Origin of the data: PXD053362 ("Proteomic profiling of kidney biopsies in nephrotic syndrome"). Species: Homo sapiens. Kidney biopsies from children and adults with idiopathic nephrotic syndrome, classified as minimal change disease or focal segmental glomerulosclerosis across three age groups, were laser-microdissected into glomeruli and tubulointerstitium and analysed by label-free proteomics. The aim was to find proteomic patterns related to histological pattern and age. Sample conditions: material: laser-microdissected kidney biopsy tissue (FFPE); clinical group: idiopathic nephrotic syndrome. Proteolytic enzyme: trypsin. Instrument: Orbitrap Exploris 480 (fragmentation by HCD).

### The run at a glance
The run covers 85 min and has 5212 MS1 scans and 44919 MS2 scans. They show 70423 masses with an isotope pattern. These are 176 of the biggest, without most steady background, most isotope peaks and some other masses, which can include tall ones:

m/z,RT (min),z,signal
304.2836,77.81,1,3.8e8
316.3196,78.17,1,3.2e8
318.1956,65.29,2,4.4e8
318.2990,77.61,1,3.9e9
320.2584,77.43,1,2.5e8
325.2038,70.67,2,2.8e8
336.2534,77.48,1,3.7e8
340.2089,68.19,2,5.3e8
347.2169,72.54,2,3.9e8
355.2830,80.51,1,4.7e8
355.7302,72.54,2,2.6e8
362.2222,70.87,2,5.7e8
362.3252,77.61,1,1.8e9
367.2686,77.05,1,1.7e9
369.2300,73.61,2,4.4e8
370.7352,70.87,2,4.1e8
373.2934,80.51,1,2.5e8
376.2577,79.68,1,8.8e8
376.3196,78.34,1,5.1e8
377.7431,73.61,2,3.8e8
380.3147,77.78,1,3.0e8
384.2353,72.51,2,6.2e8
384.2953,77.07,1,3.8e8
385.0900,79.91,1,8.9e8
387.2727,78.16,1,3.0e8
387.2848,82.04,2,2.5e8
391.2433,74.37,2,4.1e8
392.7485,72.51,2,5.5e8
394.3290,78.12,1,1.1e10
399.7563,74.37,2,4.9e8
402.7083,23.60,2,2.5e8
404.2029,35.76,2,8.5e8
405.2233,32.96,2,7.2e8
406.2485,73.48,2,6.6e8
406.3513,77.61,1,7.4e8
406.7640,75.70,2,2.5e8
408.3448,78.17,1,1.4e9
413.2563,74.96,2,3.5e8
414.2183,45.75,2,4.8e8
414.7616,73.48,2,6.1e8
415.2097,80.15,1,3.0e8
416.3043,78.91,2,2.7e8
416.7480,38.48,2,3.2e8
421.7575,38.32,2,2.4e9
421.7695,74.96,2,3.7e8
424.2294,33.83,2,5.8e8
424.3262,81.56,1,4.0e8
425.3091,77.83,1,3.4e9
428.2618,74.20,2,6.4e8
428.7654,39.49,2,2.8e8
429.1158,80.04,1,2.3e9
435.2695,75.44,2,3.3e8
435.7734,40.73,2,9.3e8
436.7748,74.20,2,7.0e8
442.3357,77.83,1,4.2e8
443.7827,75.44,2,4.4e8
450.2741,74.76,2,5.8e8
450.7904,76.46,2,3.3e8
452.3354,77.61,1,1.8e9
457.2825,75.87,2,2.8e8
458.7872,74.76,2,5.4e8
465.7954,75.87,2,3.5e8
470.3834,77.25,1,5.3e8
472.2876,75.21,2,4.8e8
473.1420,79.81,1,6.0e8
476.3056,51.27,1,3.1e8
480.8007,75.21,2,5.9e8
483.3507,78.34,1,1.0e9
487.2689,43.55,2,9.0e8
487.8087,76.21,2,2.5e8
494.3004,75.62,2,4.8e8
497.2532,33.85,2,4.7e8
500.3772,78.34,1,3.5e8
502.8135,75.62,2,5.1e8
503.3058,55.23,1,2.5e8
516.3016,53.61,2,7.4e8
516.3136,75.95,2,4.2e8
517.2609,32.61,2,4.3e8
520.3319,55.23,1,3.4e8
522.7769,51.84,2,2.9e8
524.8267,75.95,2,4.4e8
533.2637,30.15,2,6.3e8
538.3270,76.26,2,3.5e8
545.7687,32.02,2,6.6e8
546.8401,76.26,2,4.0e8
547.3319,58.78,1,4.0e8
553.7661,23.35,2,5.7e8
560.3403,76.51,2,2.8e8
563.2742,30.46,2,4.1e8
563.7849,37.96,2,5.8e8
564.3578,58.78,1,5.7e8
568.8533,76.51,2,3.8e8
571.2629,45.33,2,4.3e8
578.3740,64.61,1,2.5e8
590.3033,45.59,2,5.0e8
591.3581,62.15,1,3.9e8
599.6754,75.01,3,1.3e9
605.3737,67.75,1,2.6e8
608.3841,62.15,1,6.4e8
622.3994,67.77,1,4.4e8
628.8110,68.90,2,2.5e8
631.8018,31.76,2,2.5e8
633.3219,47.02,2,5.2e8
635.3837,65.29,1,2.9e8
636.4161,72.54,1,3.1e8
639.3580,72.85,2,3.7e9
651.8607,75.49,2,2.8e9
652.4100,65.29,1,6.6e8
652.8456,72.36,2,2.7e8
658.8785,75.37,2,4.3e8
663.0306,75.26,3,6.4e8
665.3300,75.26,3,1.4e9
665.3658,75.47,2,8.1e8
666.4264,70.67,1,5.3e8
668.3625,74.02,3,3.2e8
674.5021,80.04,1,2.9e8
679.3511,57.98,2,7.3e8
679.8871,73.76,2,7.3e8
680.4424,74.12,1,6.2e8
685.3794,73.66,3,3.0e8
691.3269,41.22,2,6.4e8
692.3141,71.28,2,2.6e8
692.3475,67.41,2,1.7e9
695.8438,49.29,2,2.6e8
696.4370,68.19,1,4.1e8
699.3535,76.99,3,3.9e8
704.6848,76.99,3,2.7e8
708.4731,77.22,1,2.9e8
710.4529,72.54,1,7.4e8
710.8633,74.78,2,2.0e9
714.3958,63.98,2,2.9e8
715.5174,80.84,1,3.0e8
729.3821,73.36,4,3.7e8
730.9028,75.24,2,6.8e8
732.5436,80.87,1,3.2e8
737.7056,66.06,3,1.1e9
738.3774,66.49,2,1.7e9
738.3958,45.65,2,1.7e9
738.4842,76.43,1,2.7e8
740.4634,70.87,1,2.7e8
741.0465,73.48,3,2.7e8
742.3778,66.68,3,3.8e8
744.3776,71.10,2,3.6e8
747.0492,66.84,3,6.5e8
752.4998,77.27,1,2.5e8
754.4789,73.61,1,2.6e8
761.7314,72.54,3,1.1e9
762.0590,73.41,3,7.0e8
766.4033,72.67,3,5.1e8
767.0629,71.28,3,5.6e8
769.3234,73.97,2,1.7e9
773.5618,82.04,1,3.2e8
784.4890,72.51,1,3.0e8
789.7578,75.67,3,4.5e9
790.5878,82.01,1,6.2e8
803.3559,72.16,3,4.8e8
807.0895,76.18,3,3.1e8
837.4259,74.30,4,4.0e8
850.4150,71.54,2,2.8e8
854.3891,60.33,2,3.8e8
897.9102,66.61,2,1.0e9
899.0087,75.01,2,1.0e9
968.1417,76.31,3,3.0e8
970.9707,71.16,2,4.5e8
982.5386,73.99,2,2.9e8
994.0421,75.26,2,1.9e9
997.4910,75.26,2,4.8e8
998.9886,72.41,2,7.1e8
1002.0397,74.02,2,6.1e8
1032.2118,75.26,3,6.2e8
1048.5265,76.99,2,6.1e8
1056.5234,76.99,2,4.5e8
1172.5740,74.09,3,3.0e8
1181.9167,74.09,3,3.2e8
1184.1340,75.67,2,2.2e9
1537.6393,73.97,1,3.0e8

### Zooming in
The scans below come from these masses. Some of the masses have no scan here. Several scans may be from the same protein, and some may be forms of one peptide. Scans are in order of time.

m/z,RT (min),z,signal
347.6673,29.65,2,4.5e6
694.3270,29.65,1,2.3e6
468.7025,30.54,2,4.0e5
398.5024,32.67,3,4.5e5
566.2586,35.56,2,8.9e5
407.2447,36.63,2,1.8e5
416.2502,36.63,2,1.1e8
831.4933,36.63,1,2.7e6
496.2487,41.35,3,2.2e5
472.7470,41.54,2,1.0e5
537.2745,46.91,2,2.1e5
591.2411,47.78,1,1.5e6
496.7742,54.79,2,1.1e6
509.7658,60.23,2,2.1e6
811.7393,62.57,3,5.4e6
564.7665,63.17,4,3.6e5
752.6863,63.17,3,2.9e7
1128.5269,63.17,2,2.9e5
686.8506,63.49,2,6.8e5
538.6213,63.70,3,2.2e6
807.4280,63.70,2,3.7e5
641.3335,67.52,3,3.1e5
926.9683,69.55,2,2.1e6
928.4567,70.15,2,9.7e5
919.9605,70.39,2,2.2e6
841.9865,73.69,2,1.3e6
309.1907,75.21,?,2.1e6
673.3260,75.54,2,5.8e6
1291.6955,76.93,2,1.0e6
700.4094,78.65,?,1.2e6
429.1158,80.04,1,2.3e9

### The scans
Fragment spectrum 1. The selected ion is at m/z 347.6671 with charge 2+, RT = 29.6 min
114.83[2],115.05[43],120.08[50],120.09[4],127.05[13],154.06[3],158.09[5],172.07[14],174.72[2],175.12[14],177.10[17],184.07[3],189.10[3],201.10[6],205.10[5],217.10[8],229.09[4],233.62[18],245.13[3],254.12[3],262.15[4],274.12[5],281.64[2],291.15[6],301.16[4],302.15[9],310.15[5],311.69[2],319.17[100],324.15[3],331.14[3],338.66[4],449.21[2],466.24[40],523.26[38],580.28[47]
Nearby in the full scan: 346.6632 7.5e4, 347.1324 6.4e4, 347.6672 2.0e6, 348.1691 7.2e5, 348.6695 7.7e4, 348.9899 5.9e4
Interpretation: GGGGFGSR
Est. probability: 0.99
Annotated peaks:
115.05 b2
120.08 Imm-F
154.06 b3-H2O
158.09 y1-NH3
172.07 b3
175.12 y1
177.10 int. GF-CO
201.10 a4
205.10 int. GF
229.09 b4
233.62 y4++
245.13 y2-NH3
262.15 y2
281.64 y6-H2O++
301.16 y3-H2O
302.15 y3-NH3
310.15 y7-H2O++
319.17 y3
338.66 p-H2O++
449.21 y4-NH3
466.24 y4
523.26 y5
580.28 y6

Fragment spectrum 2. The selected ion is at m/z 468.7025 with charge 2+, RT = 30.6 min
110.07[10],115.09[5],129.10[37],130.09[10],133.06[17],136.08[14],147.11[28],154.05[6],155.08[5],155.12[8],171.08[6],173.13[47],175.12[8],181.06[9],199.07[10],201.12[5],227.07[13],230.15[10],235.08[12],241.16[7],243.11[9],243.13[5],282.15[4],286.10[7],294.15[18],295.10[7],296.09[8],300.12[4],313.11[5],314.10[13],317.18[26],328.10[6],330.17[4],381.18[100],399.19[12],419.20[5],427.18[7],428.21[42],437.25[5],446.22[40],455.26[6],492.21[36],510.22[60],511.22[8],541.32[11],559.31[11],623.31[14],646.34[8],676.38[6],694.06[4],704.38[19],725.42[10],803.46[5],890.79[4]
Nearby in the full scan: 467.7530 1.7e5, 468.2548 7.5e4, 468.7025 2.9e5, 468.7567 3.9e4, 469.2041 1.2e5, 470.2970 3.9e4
Interpretation: (-17.03)-QDSLESM(+15.99)K
Est. probability: 0.99
Annotated peaks:
129.10 y1-H2O
130.09 y1-NH3
147.11 y1
173.13 int. SL-CO
199.07 a2
201.12 int. SL
227.07 b2
230.15 y2-CH4SO
235.08 int. SM(+15.99)
243.13 int. LE
286.10 a3
294.15 y2
296.09 b3-H2O
314.10 b3
317.18 y3-CH4SO
381.18 y3
399.19 a4
427.18 b4
446.22 y4-CH4SO
492.21 y4-H2O
510.22 y4
623.31 y5

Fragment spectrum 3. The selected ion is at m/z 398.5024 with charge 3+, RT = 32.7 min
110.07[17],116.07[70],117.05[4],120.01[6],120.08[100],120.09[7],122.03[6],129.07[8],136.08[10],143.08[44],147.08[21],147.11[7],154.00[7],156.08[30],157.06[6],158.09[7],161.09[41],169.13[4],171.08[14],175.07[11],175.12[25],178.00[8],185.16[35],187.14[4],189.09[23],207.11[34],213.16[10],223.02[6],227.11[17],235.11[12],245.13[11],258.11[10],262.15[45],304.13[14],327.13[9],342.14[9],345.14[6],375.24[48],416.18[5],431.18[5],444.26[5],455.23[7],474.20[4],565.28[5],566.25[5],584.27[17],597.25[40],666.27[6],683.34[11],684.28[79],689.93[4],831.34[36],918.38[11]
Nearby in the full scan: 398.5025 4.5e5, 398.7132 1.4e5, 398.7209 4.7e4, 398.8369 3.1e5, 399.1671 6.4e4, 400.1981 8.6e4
Interpretation: STSSFSC(+119.00)LSR
Est. probability: 0.90
Annotated peaks:
120.08 Imm-F
147.08 int. SS-CO
157.06 int. SS-H2O
158.09 y1-NH3
161.09 a2
171.08 b2-H2O
175.07 int. SS
175.12 y1
189.09 b2
207.11 int. SF-CO
235.11 int. SF
245.13 y2-NH3
258.11 b3-H2O
262.15 y2
345.14 b4-H2O
375.24 y3
416.18 y6++
597.25 b6
666.27 y5-H2O
684.28 y5
831.34 y6
918.38 y7

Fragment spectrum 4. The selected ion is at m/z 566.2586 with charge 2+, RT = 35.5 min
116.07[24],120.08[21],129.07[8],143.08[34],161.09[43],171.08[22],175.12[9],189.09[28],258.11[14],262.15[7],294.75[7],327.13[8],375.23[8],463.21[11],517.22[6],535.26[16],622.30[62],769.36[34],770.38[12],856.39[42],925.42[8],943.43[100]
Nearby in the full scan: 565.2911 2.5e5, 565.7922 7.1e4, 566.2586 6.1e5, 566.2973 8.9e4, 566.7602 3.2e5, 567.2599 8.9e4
Against scan 3, the neutral mass is about 61.98 Da lighter. The peaks in common include scan 3's b2, y1, y2 and y3. Shifted by that mass: scan 3's y5 to 622.30, y6 to 769.36, y7 to 856.39.
Interpretation: STSSFSC(+57.02)LSR
Est. probability: 0.99
Annotated peaks:
120.08 Imm-F
161.09 a2
171.08 b2-H2O
175.12 y1
189.09 b2
258.11 b3-H2O
262.15 y2
375.23 y3
463.21 y8-H2O++
535.26 y4
622.30 y5
769.36 y6
856.39 y7
925.42 y8-H2O
943.43 y8

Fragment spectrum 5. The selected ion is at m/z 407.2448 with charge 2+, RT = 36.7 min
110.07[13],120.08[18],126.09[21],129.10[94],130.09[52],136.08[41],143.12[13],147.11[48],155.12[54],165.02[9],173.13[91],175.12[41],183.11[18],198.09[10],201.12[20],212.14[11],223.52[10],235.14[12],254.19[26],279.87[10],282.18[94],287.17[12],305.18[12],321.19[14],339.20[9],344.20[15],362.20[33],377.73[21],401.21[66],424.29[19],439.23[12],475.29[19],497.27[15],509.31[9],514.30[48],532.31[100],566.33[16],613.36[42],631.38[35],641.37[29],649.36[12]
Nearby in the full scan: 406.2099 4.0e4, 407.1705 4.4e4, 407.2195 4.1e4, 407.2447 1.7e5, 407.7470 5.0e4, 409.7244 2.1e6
Interpretation: S(-18.01)LVGLGGTK
Est. probability: 0.85
Alternatives: something unlisted (0.15)
Annotated peaks:
129.10 y1-H2O
130.09 y1-NH3
147.11 y1
155.12 a2
183.11 b2
254.19 a3
282.18 b3
287.17 y3-H2O
305.18 y3
321.19 b4-H2O
339.20 b4
344.20 y4-H2O
362.20 y4
475.29 y5
509.31 b6
514.30 y6-H2O
532.31 y6
566.33 b7
613.36 y7-H2O
631.38 y7
649.36 b8-H2O

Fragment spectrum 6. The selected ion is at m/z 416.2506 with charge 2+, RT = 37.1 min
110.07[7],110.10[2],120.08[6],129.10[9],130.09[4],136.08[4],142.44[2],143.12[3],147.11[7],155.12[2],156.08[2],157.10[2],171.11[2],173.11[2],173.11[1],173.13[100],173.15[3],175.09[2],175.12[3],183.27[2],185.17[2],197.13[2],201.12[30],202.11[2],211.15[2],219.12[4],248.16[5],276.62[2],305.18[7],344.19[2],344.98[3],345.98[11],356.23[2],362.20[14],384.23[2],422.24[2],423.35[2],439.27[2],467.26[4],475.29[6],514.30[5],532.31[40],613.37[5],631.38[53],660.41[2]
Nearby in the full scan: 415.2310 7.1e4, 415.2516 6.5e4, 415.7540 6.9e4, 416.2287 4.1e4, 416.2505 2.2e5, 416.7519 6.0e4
Compared with scan 5, the neutral mass is about 18.01 Da heavier. The peaks in common include scan 5's y1, y3, y4, y5, y6 and y7. Moved by the same mass: that scan's b2 to 201.12.
Interpretation: SLVGLGGTK
Est. probability: 0.99
Annotated peaks:
129.10 y1-H2O
130.09 y1-NH3
143.12 int. GL-CO
147.11 y1
157.10 int. VG
171.11 int. GL
173.13 a2
201.12 b2
248.16 y2
305.18 y3
344.19 y4-H2O
362.20 y4
475.29 y5
514.30 y6-H2O
532.31 y6
613.37 y7-H2O
631.38 y7

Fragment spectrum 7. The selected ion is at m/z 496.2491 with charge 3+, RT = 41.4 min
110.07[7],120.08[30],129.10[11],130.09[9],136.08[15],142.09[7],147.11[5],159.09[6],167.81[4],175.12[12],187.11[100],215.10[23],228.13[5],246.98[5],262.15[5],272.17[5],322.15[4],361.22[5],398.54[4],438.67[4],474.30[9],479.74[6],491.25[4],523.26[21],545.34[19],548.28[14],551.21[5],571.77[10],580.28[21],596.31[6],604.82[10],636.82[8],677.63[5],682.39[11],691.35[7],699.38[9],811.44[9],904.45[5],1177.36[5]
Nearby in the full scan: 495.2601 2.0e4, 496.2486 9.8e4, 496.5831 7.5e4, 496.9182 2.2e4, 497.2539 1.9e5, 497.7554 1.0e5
Interpretation: DVINSM(+15.99)EHAIVSR
Est. probability: 0.99
Annotated peaks:
110.07 Imm-H
175.12 y1
187.11 a2
215.10 b2
228.13 int. IN
262.15 y2
361.22 y3
474.30 y4
479.74 y8++
523.26 y9++
545.34 y5
548.28 y10-CH4SO++
571.77 y10-NH3++
580.28 y10++
604.82 y11-CH4SO++
636.82 y11++
682.39 y6
811.44 y7

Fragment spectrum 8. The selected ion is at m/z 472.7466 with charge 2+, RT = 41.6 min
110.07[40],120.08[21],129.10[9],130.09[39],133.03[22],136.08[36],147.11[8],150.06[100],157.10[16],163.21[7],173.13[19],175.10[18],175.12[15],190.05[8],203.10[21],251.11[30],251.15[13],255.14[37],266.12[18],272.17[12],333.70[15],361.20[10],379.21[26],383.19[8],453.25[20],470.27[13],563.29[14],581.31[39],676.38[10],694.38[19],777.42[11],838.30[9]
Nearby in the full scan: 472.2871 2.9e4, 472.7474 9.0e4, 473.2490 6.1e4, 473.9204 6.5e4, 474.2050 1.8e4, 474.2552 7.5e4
Interpretation: TTIHQLTM
Est. probability: 0.99
Annotated peaks:
110.07 Imm-H
150.06 y1
203.10 b2
251.11 y2
251.15 int. IH
266.12 int. HQ
379.21 int. IHQ
453.25 b4
563.29 b5-H2O
581.31 b5
676.38 b6-H2O
694.38 b6
777.42 b7-H2O

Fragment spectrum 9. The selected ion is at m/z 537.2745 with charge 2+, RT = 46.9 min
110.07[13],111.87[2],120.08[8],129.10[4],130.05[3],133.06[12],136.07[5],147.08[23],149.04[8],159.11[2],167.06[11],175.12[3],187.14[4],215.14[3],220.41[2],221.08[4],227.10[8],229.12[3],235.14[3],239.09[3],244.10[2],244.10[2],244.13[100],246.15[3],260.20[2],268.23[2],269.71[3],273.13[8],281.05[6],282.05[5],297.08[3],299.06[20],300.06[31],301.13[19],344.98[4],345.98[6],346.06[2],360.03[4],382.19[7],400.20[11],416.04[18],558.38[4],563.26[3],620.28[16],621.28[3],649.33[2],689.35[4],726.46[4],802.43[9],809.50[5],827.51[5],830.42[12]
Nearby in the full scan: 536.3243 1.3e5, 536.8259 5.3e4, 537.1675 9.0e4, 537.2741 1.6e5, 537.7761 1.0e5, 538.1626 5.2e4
Interpretation: HYVYGPLPQ
Est. probability: 0.99
Annotated peaks:
110.07 Imm-H
130.05 y1-NH3
136.07 Imm-Y
147.08 y1
227.10 y2-NH3
244.13 y2
273.13 a2
301.13 b2
382.19 b3-H2O
400.20 b3
563.26 b4
620.28 b5
802.43 a7
830.42 b7

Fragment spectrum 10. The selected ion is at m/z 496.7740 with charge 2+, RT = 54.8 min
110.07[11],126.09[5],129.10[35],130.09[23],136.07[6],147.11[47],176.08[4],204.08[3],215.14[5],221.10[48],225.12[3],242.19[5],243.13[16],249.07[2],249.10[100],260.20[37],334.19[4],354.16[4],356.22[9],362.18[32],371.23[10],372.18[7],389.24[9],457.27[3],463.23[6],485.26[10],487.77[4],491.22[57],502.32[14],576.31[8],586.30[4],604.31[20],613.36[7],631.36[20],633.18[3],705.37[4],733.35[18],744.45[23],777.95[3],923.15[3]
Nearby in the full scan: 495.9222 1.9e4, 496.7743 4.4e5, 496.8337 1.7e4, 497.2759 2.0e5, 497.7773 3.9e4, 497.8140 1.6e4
Interpretation: (-17.03)-QHLEIELK
Est. probability: 0.99
Annotated peaks:
110.07 Imm-H
129.10 y1-H2O
130.09 y1-NH3
147.11 y1
215.14 int. LE-CO
221.10 a2
225.12 int. LE-H2O
242.19 y2-H2O
243.13 int. LE
249.10 b2
260.20 y2
334.19 a3
354.16 int. EIE-H2O
356.22 int. LEI
362.18 b3
371.23 y3-H2O
372.18 int. EIE
389.24 y3
463.23 a4
485.26 int. LEIE
487.77 p-H2O++
491.22 b4
502.32 y4
576.31 a5
586.30 b5-H2O
604.31 b5
631.36 y5
733.35 b6
744.45 y6

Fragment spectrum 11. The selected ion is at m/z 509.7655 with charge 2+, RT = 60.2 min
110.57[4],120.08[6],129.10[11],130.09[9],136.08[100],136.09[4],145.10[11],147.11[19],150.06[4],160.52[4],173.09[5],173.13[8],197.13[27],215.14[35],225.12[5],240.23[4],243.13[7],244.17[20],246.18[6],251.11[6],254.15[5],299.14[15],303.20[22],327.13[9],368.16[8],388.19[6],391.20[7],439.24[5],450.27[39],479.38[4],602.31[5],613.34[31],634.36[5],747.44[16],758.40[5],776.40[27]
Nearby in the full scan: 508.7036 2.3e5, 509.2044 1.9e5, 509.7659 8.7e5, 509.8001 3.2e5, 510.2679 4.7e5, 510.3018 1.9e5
Interpretation: ELYYFGVK
Est. probability: 0.99
Annotated peaks:
120.08 Imm-F
129.10 y1-H2O
130.09 y1-NH3
136.08 Imm-Y
147.11 y1
215.14 a2
225.12 b2-H2O
243.13 b2
246.18 y2
299.14 int. YY-CO
303.20 y3
327.13 int. YY
368.16 int. YFG
388.19 b3-H2O
450.27 y4
613.34 y5
776.40 y6

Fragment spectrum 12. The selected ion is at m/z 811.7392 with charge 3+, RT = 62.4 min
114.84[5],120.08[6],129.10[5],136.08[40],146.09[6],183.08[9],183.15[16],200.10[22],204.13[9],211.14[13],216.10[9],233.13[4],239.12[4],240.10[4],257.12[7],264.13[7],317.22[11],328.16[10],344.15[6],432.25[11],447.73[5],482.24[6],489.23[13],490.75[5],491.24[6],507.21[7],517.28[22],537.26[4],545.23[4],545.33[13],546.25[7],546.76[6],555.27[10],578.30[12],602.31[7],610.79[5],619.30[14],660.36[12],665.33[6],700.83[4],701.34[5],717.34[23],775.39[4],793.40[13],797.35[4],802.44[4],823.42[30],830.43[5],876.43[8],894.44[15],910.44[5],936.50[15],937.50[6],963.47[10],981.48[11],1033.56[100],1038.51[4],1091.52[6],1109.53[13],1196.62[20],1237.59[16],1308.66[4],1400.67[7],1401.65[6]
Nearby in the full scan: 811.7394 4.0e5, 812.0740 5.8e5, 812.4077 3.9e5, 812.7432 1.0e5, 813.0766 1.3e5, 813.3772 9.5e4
Interpretation: AQQIHSQTSQQYPLYDLDLGK
Est. probability: 0.99
Annotated peaks:
129.10 y1-H2O
136.08 Imm-Y
183.08 b2-NH3
183.15 int. PL-CO
200.10 b2
204.13 y2
211.14 int. PL
216.10 int. SQ
257.12 int. QQ
317.22 y3
328.16 b3
432.25 y4
447.73 b8++
482.24 b9-H2O++
489.23 int. PLYD
491.24 b9++
507.21 int. YDLD
517.28 y9++
545.33 y5
546.76 b10-NH3++
555.27 b10++
578.30 b5
610.79 b11-NH3++
619.30 b11++
660.36 y6
665.33 b6
700.83 b12++
701.34 b12++ isotope
717.34 int. PLYDLD
775.39 b7-H2O
793.40 b7
823.42 y7
876.43 b8-H2O
894.44 b8
936.50 y8
963.47 b9-H2O
981.48 b9
1033.56 y9
1091.52 b10-H2O
1109.53 b10
1196.62 y10
1237.59 b11
1400.67 b12

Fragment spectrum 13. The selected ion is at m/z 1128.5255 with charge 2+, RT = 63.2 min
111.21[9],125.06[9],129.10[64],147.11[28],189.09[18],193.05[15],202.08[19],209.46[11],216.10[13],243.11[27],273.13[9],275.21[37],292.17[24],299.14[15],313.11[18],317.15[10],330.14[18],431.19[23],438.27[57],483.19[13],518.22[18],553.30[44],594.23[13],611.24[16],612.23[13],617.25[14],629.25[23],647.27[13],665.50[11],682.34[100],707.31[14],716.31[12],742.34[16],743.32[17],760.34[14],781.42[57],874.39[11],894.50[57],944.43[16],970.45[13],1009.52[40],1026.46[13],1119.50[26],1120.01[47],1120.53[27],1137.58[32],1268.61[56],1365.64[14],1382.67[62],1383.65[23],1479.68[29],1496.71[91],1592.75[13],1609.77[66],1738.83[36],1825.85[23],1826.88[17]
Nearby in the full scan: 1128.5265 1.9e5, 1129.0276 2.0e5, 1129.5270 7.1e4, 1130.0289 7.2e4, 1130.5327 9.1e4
Interpretation: TSQNSELNNMQDLVEDYKK
Est. probability: 0.99
Annotated peaks:
129.10 y1-H2O
147.11 y1
189.09 b2
202.08 int. NS
216.10 int. SQ
243.11 int. QN
275.21 y2
292.17 int. YK
299.14 b3-H2O
317.15 b3
330.14 int. SQN
431.19 b4
438.27 y3
518.22 b5
553.30 y4
629.25 b6-H2O
647.27 b6
682.34 y5
742.34 b7-H2O
743.32 b7-NH3
760.34 b7
781.42 y6
874.39 b8
894.50 y7
970.45 y16++
1009.52 y8
1120.01 p-NH3++
1137.58 y9
1268.61 y10
1365.64 y11-NH3
1382.67 y11
1479.68 y12-NH3
1496.71 y12
1592.75 y13-NH3
1609.77 y13
1738.83 y14
1825.85 y15

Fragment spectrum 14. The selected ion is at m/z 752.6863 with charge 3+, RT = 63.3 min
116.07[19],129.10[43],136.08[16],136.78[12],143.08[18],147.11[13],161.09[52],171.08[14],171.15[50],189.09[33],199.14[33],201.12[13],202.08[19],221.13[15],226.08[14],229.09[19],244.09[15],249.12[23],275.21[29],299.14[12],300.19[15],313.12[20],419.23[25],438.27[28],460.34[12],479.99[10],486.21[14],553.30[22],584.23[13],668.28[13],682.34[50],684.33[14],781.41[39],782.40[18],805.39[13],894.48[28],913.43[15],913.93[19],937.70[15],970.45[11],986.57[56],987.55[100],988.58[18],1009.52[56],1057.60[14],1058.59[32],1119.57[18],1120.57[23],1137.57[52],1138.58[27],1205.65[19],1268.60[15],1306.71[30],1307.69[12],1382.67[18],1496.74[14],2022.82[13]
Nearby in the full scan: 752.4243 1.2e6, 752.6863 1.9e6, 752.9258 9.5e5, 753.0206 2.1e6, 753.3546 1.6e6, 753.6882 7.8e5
Same neutral mass as scan 13, in a different charge state and at about the same time. Shared peaks include that scan's y5, y6, y7, y8, y9, y10, y11 and y16++.
Interpretation: TSQNSELNNMQDLVEDYKK
Est. probability: 0.99
Annotated peaks:
129.10 y1-H2O
136.08 Imm-Y
147.11 y1
161.09 a2
171.08 b2-H2O
189.09 b2
202.08 int. NS
229.09 int. NN
244.09 int. QD
275.21 y2
299.14 b3-H2O
438.27 y3
553.30 y4
682.34 y5
781.41 y6
805.39 y13++
894.48 y7
913.43 y15++
913.93 y15++ isotope
970.45 y16++
1009.52 y8
1119.57 y9-H2O
1120.57 y9-NH3
1137.57 y9
1268.60 y10
1382.67 y11

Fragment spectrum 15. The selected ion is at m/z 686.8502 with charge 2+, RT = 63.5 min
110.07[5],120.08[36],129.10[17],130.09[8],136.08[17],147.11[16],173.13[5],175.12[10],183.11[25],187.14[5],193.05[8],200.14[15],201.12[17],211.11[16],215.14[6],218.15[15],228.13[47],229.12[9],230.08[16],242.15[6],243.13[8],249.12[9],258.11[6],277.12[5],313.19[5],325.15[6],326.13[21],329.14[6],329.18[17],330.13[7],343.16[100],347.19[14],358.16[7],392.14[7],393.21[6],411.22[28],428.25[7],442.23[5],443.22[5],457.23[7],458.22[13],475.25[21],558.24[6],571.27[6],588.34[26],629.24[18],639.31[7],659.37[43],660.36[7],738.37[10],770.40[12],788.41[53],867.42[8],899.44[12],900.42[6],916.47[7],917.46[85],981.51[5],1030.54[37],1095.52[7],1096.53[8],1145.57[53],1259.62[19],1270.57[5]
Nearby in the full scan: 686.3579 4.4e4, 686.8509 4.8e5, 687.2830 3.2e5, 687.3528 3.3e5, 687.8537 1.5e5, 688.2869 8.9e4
Interpretation: LNDLEEALQQ(+0.98)AK
Est. probability: 0.98
Annotated peaks:
129.10 y1-H2O
130.09 y1-NH3
147.11 y1
200.14 a2
201.12 y2-NH3
211.11 b2-NH3
215.14 int. LE-CO
218.15 y2
228.13 b2
229.12 int. DL
230.08 int. ND
242.15 int. LQ
243.13 int. LE
258.11 int. QQ(+0.98)
313.19 int. ALQ
325.15 b3-H2O
326.13 b3-NH3
330.13 int. EEA
343.16 b3
347.19 y3
358.16 int. DLE
442.23 int. EALQ
458.22 y4-NH3
475.25 y4
588.34 y5
659.37 y6
770.40 y7-H2O
788.41 y7
899.44 y8-H2O
900.42 y8-NH3
917.46 y8
1030.54 y9
1145.57 y10
1259.62 y11

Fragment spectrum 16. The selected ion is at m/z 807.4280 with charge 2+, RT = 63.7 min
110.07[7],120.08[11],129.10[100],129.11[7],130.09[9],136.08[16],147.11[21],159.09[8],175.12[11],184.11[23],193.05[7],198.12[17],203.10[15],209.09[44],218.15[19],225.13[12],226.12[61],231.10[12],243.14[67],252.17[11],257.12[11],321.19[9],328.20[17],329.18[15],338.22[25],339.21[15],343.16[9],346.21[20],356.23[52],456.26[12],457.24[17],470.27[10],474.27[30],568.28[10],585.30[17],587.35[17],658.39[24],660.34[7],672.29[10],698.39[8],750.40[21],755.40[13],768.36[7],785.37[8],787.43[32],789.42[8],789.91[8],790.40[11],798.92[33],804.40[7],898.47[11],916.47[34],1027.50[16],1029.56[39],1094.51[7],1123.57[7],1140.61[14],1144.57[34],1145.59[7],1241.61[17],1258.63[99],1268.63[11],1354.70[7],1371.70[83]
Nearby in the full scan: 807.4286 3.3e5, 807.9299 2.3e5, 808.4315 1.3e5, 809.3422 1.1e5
Against scan 15, this peptide measures about 241.16 Da heavier. Shared peaks include that scan's y1 and y2. Moved by the same mass: that scan's y7 to 1029.56 (y9 here).
Interpretation: NKLNDLEEALQQAK
Est. probability: 0.99
Annotated peaks:
129.10 y1-H2O
130.09 y1-NH3
147.11 y1
218.15 y2
225.13 b2-H2O
226.12 b2-NH3
243.14 b2
257.12 int. QQ
328.20 y3-H2O
329.18 y3-NH3
338.22 b3-H2O
339.21 b3-NH3
343.16 int. LND
346.21 y3
356.23 b3
456.26 y4-H2O
457.24 y4-NH3
470.27 b4
474.27 y4
568.28 b5-NH3
585.30 b5
587.35 y5
658.39 y6
698.39 b6
750.40 y13++
787.43 y7
798.92 p-NH3++
898.47 y8-H2O
916.47 y8
1027.50 b9
1029.56 y9
1123.57 b10-NH3
1144.57 y10
1241.61 y11-NH3
1258.63 y11
1371.70 y12

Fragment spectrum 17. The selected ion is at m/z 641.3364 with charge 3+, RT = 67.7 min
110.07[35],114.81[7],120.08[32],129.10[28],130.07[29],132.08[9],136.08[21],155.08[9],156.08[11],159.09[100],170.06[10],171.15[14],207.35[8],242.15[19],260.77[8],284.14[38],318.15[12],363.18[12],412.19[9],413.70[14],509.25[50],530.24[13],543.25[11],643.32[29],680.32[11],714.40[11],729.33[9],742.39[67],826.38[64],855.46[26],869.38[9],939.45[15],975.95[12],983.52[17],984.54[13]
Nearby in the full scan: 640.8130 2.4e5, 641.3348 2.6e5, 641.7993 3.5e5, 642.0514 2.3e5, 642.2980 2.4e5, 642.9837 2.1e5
Interpretation: HYQTLVIQLPGYPQHQ
Est. probability: 0.99
Annotated peaks:
110.07 Imm-H
136.08 Imm-Y
155.08 int. PG
242.15 int. IQ
284.14 y2
363.18 b6-NH3++
412.19 y3
413.70 y7++
509.25 y4
530.24 b4
543.25 int. PGYPQ
643.32 b5
729.33 y6
742.39 b6
826.38 y7
855.46 b7
939.45 y8
983.52 b8

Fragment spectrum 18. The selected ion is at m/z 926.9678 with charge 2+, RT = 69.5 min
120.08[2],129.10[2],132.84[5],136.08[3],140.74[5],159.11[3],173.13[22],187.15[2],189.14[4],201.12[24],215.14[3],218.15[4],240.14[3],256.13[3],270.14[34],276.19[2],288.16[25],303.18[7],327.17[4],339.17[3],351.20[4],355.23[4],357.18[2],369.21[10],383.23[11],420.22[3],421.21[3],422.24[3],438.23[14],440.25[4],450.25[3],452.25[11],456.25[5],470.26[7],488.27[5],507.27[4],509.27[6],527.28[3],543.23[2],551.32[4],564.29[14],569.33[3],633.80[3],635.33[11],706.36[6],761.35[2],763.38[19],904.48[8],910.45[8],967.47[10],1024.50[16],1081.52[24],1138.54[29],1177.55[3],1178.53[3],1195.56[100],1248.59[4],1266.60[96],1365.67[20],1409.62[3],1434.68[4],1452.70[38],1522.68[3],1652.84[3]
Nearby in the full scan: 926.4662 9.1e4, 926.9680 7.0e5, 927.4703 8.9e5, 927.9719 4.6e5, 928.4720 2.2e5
Interpretation: SISISVAGGGGGFGAAGGFGGR(+14.02)
Est. probability: 0.90
Annotated peaks:
120.08 Imm-F
173.13 a2
189.14 y1
201.12 b2
270.14 b3-H2O
288.16 b3
303.18 y3
383.23 b4-H2O
450.25 y4
470.26 b5-H2O
488.27 b5
507.27 y5
564.29 y6
569.33 b6-H2O
633.80 y16++
635.33 y7
706.36 y8
763.38 y9
910.45 y10
967.47 y11
1024.50 y12
1081.52 y13
1138.54 y14
1178.53 y15-NH3
1195.56 y15
1266.60 y16
1365.67 y17
1434.68 y18-H2O
1452.70 y18

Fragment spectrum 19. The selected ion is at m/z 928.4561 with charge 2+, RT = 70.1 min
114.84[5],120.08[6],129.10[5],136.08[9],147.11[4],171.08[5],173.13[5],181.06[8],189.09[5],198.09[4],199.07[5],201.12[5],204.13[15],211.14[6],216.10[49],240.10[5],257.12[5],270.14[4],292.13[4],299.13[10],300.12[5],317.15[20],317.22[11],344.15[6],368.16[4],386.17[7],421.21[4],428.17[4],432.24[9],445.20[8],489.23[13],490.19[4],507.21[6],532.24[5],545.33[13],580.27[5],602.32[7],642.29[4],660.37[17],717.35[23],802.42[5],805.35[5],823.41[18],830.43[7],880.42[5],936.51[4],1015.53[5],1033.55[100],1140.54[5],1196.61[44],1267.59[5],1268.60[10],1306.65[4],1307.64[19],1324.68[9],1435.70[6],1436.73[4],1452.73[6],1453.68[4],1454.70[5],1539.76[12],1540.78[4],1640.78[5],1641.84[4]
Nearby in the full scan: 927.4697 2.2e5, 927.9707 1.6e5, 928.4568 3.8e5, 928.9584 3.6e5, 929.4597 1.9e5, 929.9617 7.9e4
Against scan 12, this peptide measures about 577.30 Da lighter. Shared peaks include scan 12's y2, y3, y4, y5, y7, y8, y9 and y10. Shifted by that mass: that scan's b7 to 216.10 (b2 here), b8 to 317.15 (b3 here), b10 to 532.24 (b5 here).
Interpretation: SQTSQQYPLYDLDLGK
Est. probability: 0.99
Annotated peaks:
129.10 y1-H2O
136.08 Imm-Y
147.11 y1
171.08 int. TS-H2O
189.09 int. TS
198.09 b2-H2O
199.07 b2-NH3
204.13 y2
211.14 int. PL
216.10 b2
257.12 int. QQ
292.13 int. QY
299.13 b3-H2O
300.12 b3-NH3
317.15 b3
317.22 y3
344.15 int. SQQ
386.17 b4-H2O
432.24 y4
445.20 int. QTSQ
489.23 int. PLYD
507.21 int. YDLD
532.24 b5
545.33 y5
602.32 int. PLYDL
642.29 b6-H2O
717.35 int. PLYDLD
805.35 b7-H2O
823.41 y7
936.51 y8
1015.53 y9-H2O
1033.55 y9
1196.61 y10
1306.65 y11-H2O
1307.64 y11-NH3
1324.68 y11
1435.70 y12-NH3
1452.73 y12
1539.76 y13

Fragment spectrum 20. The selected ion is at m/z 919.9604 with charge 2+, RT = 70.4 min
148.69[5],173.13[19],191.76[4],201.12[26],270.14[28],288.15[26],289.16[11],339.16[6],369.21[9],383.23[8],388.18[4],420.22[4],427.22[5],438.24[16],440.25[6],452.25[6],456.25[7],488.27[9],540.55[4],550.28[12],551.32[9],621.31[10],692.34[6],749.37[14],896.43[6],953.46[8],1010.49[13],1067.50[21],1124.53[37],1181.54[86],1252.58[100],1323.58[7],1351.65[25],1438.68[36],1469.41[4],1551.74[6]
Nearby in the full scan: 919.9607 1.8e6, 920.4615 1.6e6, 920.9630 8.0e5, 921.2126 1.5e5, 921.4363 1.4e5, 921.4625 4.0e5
Compared with scan 18, this peptide measures about 14.01 Da lighter. Shared peaks include that scan's b2, b3 and b5. Moved by the same mass: that scan's y3 to 289.16, y6 to 550.28, y7 to 621.31, y8 to 692.34, y9 to 749.37.
Interpretation: SISISVAGGGGGFGAAGGFGGR
Est. probability: 0.99
Annotated peaks:
173.13 a2
201.12 b2
270.14 b3-H2O
288.15 b3
289.16 y3
383.23 b4-H2O
488.27 b5
550.28 y6
621.31 y7
692.34 y8
749.37 y9
896.43 y10
953.46 y11
1010.49 y12
1067.50 y13
1124.53 y14
1181.54 y15
1252.58 y16
1351.65 y17
1438.68 y18
1551.74 y19

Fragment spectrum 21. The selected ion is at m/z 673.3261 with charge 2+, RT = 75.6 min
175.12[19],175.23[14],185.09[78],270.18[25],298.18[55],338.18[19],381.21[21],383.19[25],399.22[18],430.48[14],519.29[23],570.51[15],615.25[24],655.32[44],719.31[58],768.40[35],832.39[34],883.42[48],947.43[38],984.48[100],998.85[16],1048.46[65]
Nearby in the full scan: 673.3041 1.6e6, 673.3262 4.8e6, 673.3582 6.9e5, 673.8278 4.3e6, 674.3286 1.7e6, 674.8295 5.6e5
Interpretation: (+42.01)-AALTDLSFM(+15.99)YR
Est. probability: 0.99
Annotated peaks:
175.12 y1
185.09 b2
270.18 a3
298.18 b3
338.18 y2
381.21 b4-H2O
399.22 b4
615.25 y4-NH3
655.32 y5-CH4SO
719.31 y5
768.40 y6-CH4SO
832.39 y6
883.42 y7-CH4SO
947.43 y7
1048.46 y8

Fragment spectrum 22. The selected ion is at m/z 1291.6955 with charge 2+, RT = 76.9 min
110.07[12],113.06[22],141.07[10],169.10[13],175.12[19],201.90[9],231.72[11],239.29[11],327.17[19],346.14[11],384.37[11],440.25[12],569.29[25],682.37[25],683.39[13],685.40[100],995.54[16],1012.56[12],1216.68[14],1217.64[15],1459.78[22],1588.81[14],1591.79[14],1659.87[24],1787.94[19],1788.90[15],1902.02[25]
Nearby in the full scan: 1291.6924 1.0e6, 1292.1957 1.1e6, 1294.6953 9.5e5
Interpretation: PGTALELLEAQAATGFIVDPVSNLR
Est. probability: 0.90
Annotated peaks:
175.12 y1
327.17 b4
440.25 b5
569.29 b6
682.37 b7
685.40 y6
995.54 b10
1012.56 y9
1216.68 y11
1459.78 y14
1787.94 y17

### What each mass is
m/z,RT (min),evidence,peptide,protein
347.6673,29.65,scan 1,GGGGFGSR,"KRT2 (or a close relative), a contaminant"
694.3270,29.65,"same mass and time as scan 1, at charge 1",GGGGFGSR,"KRT2 (or a close relative), a contaminant"
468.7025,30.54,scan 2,(-17.03)-QDSLESM(+15.99)K,DSP
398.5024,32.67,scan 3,STSSFSC(+119.00)LSR,"KRT2 (or a close relative), a contaminant"
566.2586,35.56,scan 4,STSSFSC(+57.02)LSR,"KRT2 (or a close relative), a contaminant"
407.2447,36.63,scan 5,S(-18.01)LVGLGGTK,"KRT2 (or a close relative), a contaminant"
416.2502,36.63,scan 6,SLVGLGGTK,"KRT2 (or a close relative), a contaminant"
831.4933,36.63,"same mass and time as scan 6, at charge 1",SLVGLGGTK,"KRT2 (or a close relative), a contaminant"
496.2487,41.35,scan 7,DVINSM(+15.99)EHAIVSR,SDR9C7
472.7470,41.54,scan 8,TTIHQLTM,DSP
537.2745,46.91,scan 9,HYVYGPLPQ,COX4I1
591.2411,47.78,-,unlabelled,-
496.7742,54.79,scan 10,(-17.03)-QHLEIELK,DSP
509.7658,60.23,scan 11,ELYYFGVK,SDR9C7
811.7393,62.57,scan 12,AQQIHSQTSQQYPLYDLDLGK,DSP
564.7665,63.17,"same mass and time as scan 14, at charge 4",TSQNSELNNMQDLVEDYKK,"KRT2 (or a close relative), a contaminant"
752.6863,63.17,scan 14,TSQNSELNNMQDLVEDYKK,"KRT2 (or a close relative), a contaminant"
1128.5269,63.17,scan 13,TSQNSELNNMQDLVEDYKK,"KRT2 (or a close relative), a contaminant"
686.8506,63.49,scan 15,LNDLEEALQQ(+0.98)AK,"KRT2 (or a close relative), a contaminant"
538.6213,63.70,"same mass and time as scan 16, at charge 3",NKLNDLEEALQQAK,"KRT2 (or a close relative), a contaminant"
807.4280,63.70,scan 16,NKLNDLEEALQQAK,"KRT2 (or a close relative), a contaminant"
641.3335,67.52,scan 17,HYQTLVIQLPGYPQHQ,DSP
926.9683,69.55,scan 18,SISISVAGGGGGFGAAGGFGGR(+14.02),"KRT2 (or a close relative), a contaminant"
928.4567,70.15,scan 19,SQTSQQYPLYDLDLGK,DSP
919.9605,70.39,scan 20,SISISVAGGGGGFGAAGGFGGR,"KRT2 (or a close relative), a contaminant"
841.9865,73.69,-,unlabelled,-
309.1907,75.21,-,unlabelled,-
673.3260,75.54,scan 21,(+42.01)-AALTDLSFM(+15.99)YR,SDR9C7
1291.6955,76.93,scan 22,PGTALELLEAQAATGFIVDPVSNLR,DSP
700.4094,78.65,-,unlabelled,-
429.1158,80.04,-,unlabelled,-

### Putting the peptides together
- Scans 1, 3, 4, 5, 6, 13, 14, 15, 16, 18 and 20: 7 peptides of Keratin, type II cytoskeletal 2 epidermal (KRT2, P35908), a common contaminant. These scans cover residues 36-45, 54-92, 248-266 and 440-453 of its 639 residues.
- Scans 2, 8, 10, 12, 17, 19 and 22: 7 peptides of Desmoplakin (DSP, P15924). These scans cover residues 618-633, 835-855, 909-916, 1289-1296, 1375-1382 and 2285-2309 of its 2871 residues.
- Scans 7, 11 and 21: 3 peptides of Short-chain dehydrogenase/reductase family 9C member 7 (SDR9C7, Q8NEX9). These scans cover residues 2-12, 189-196 and 259-271 of its 313 residues.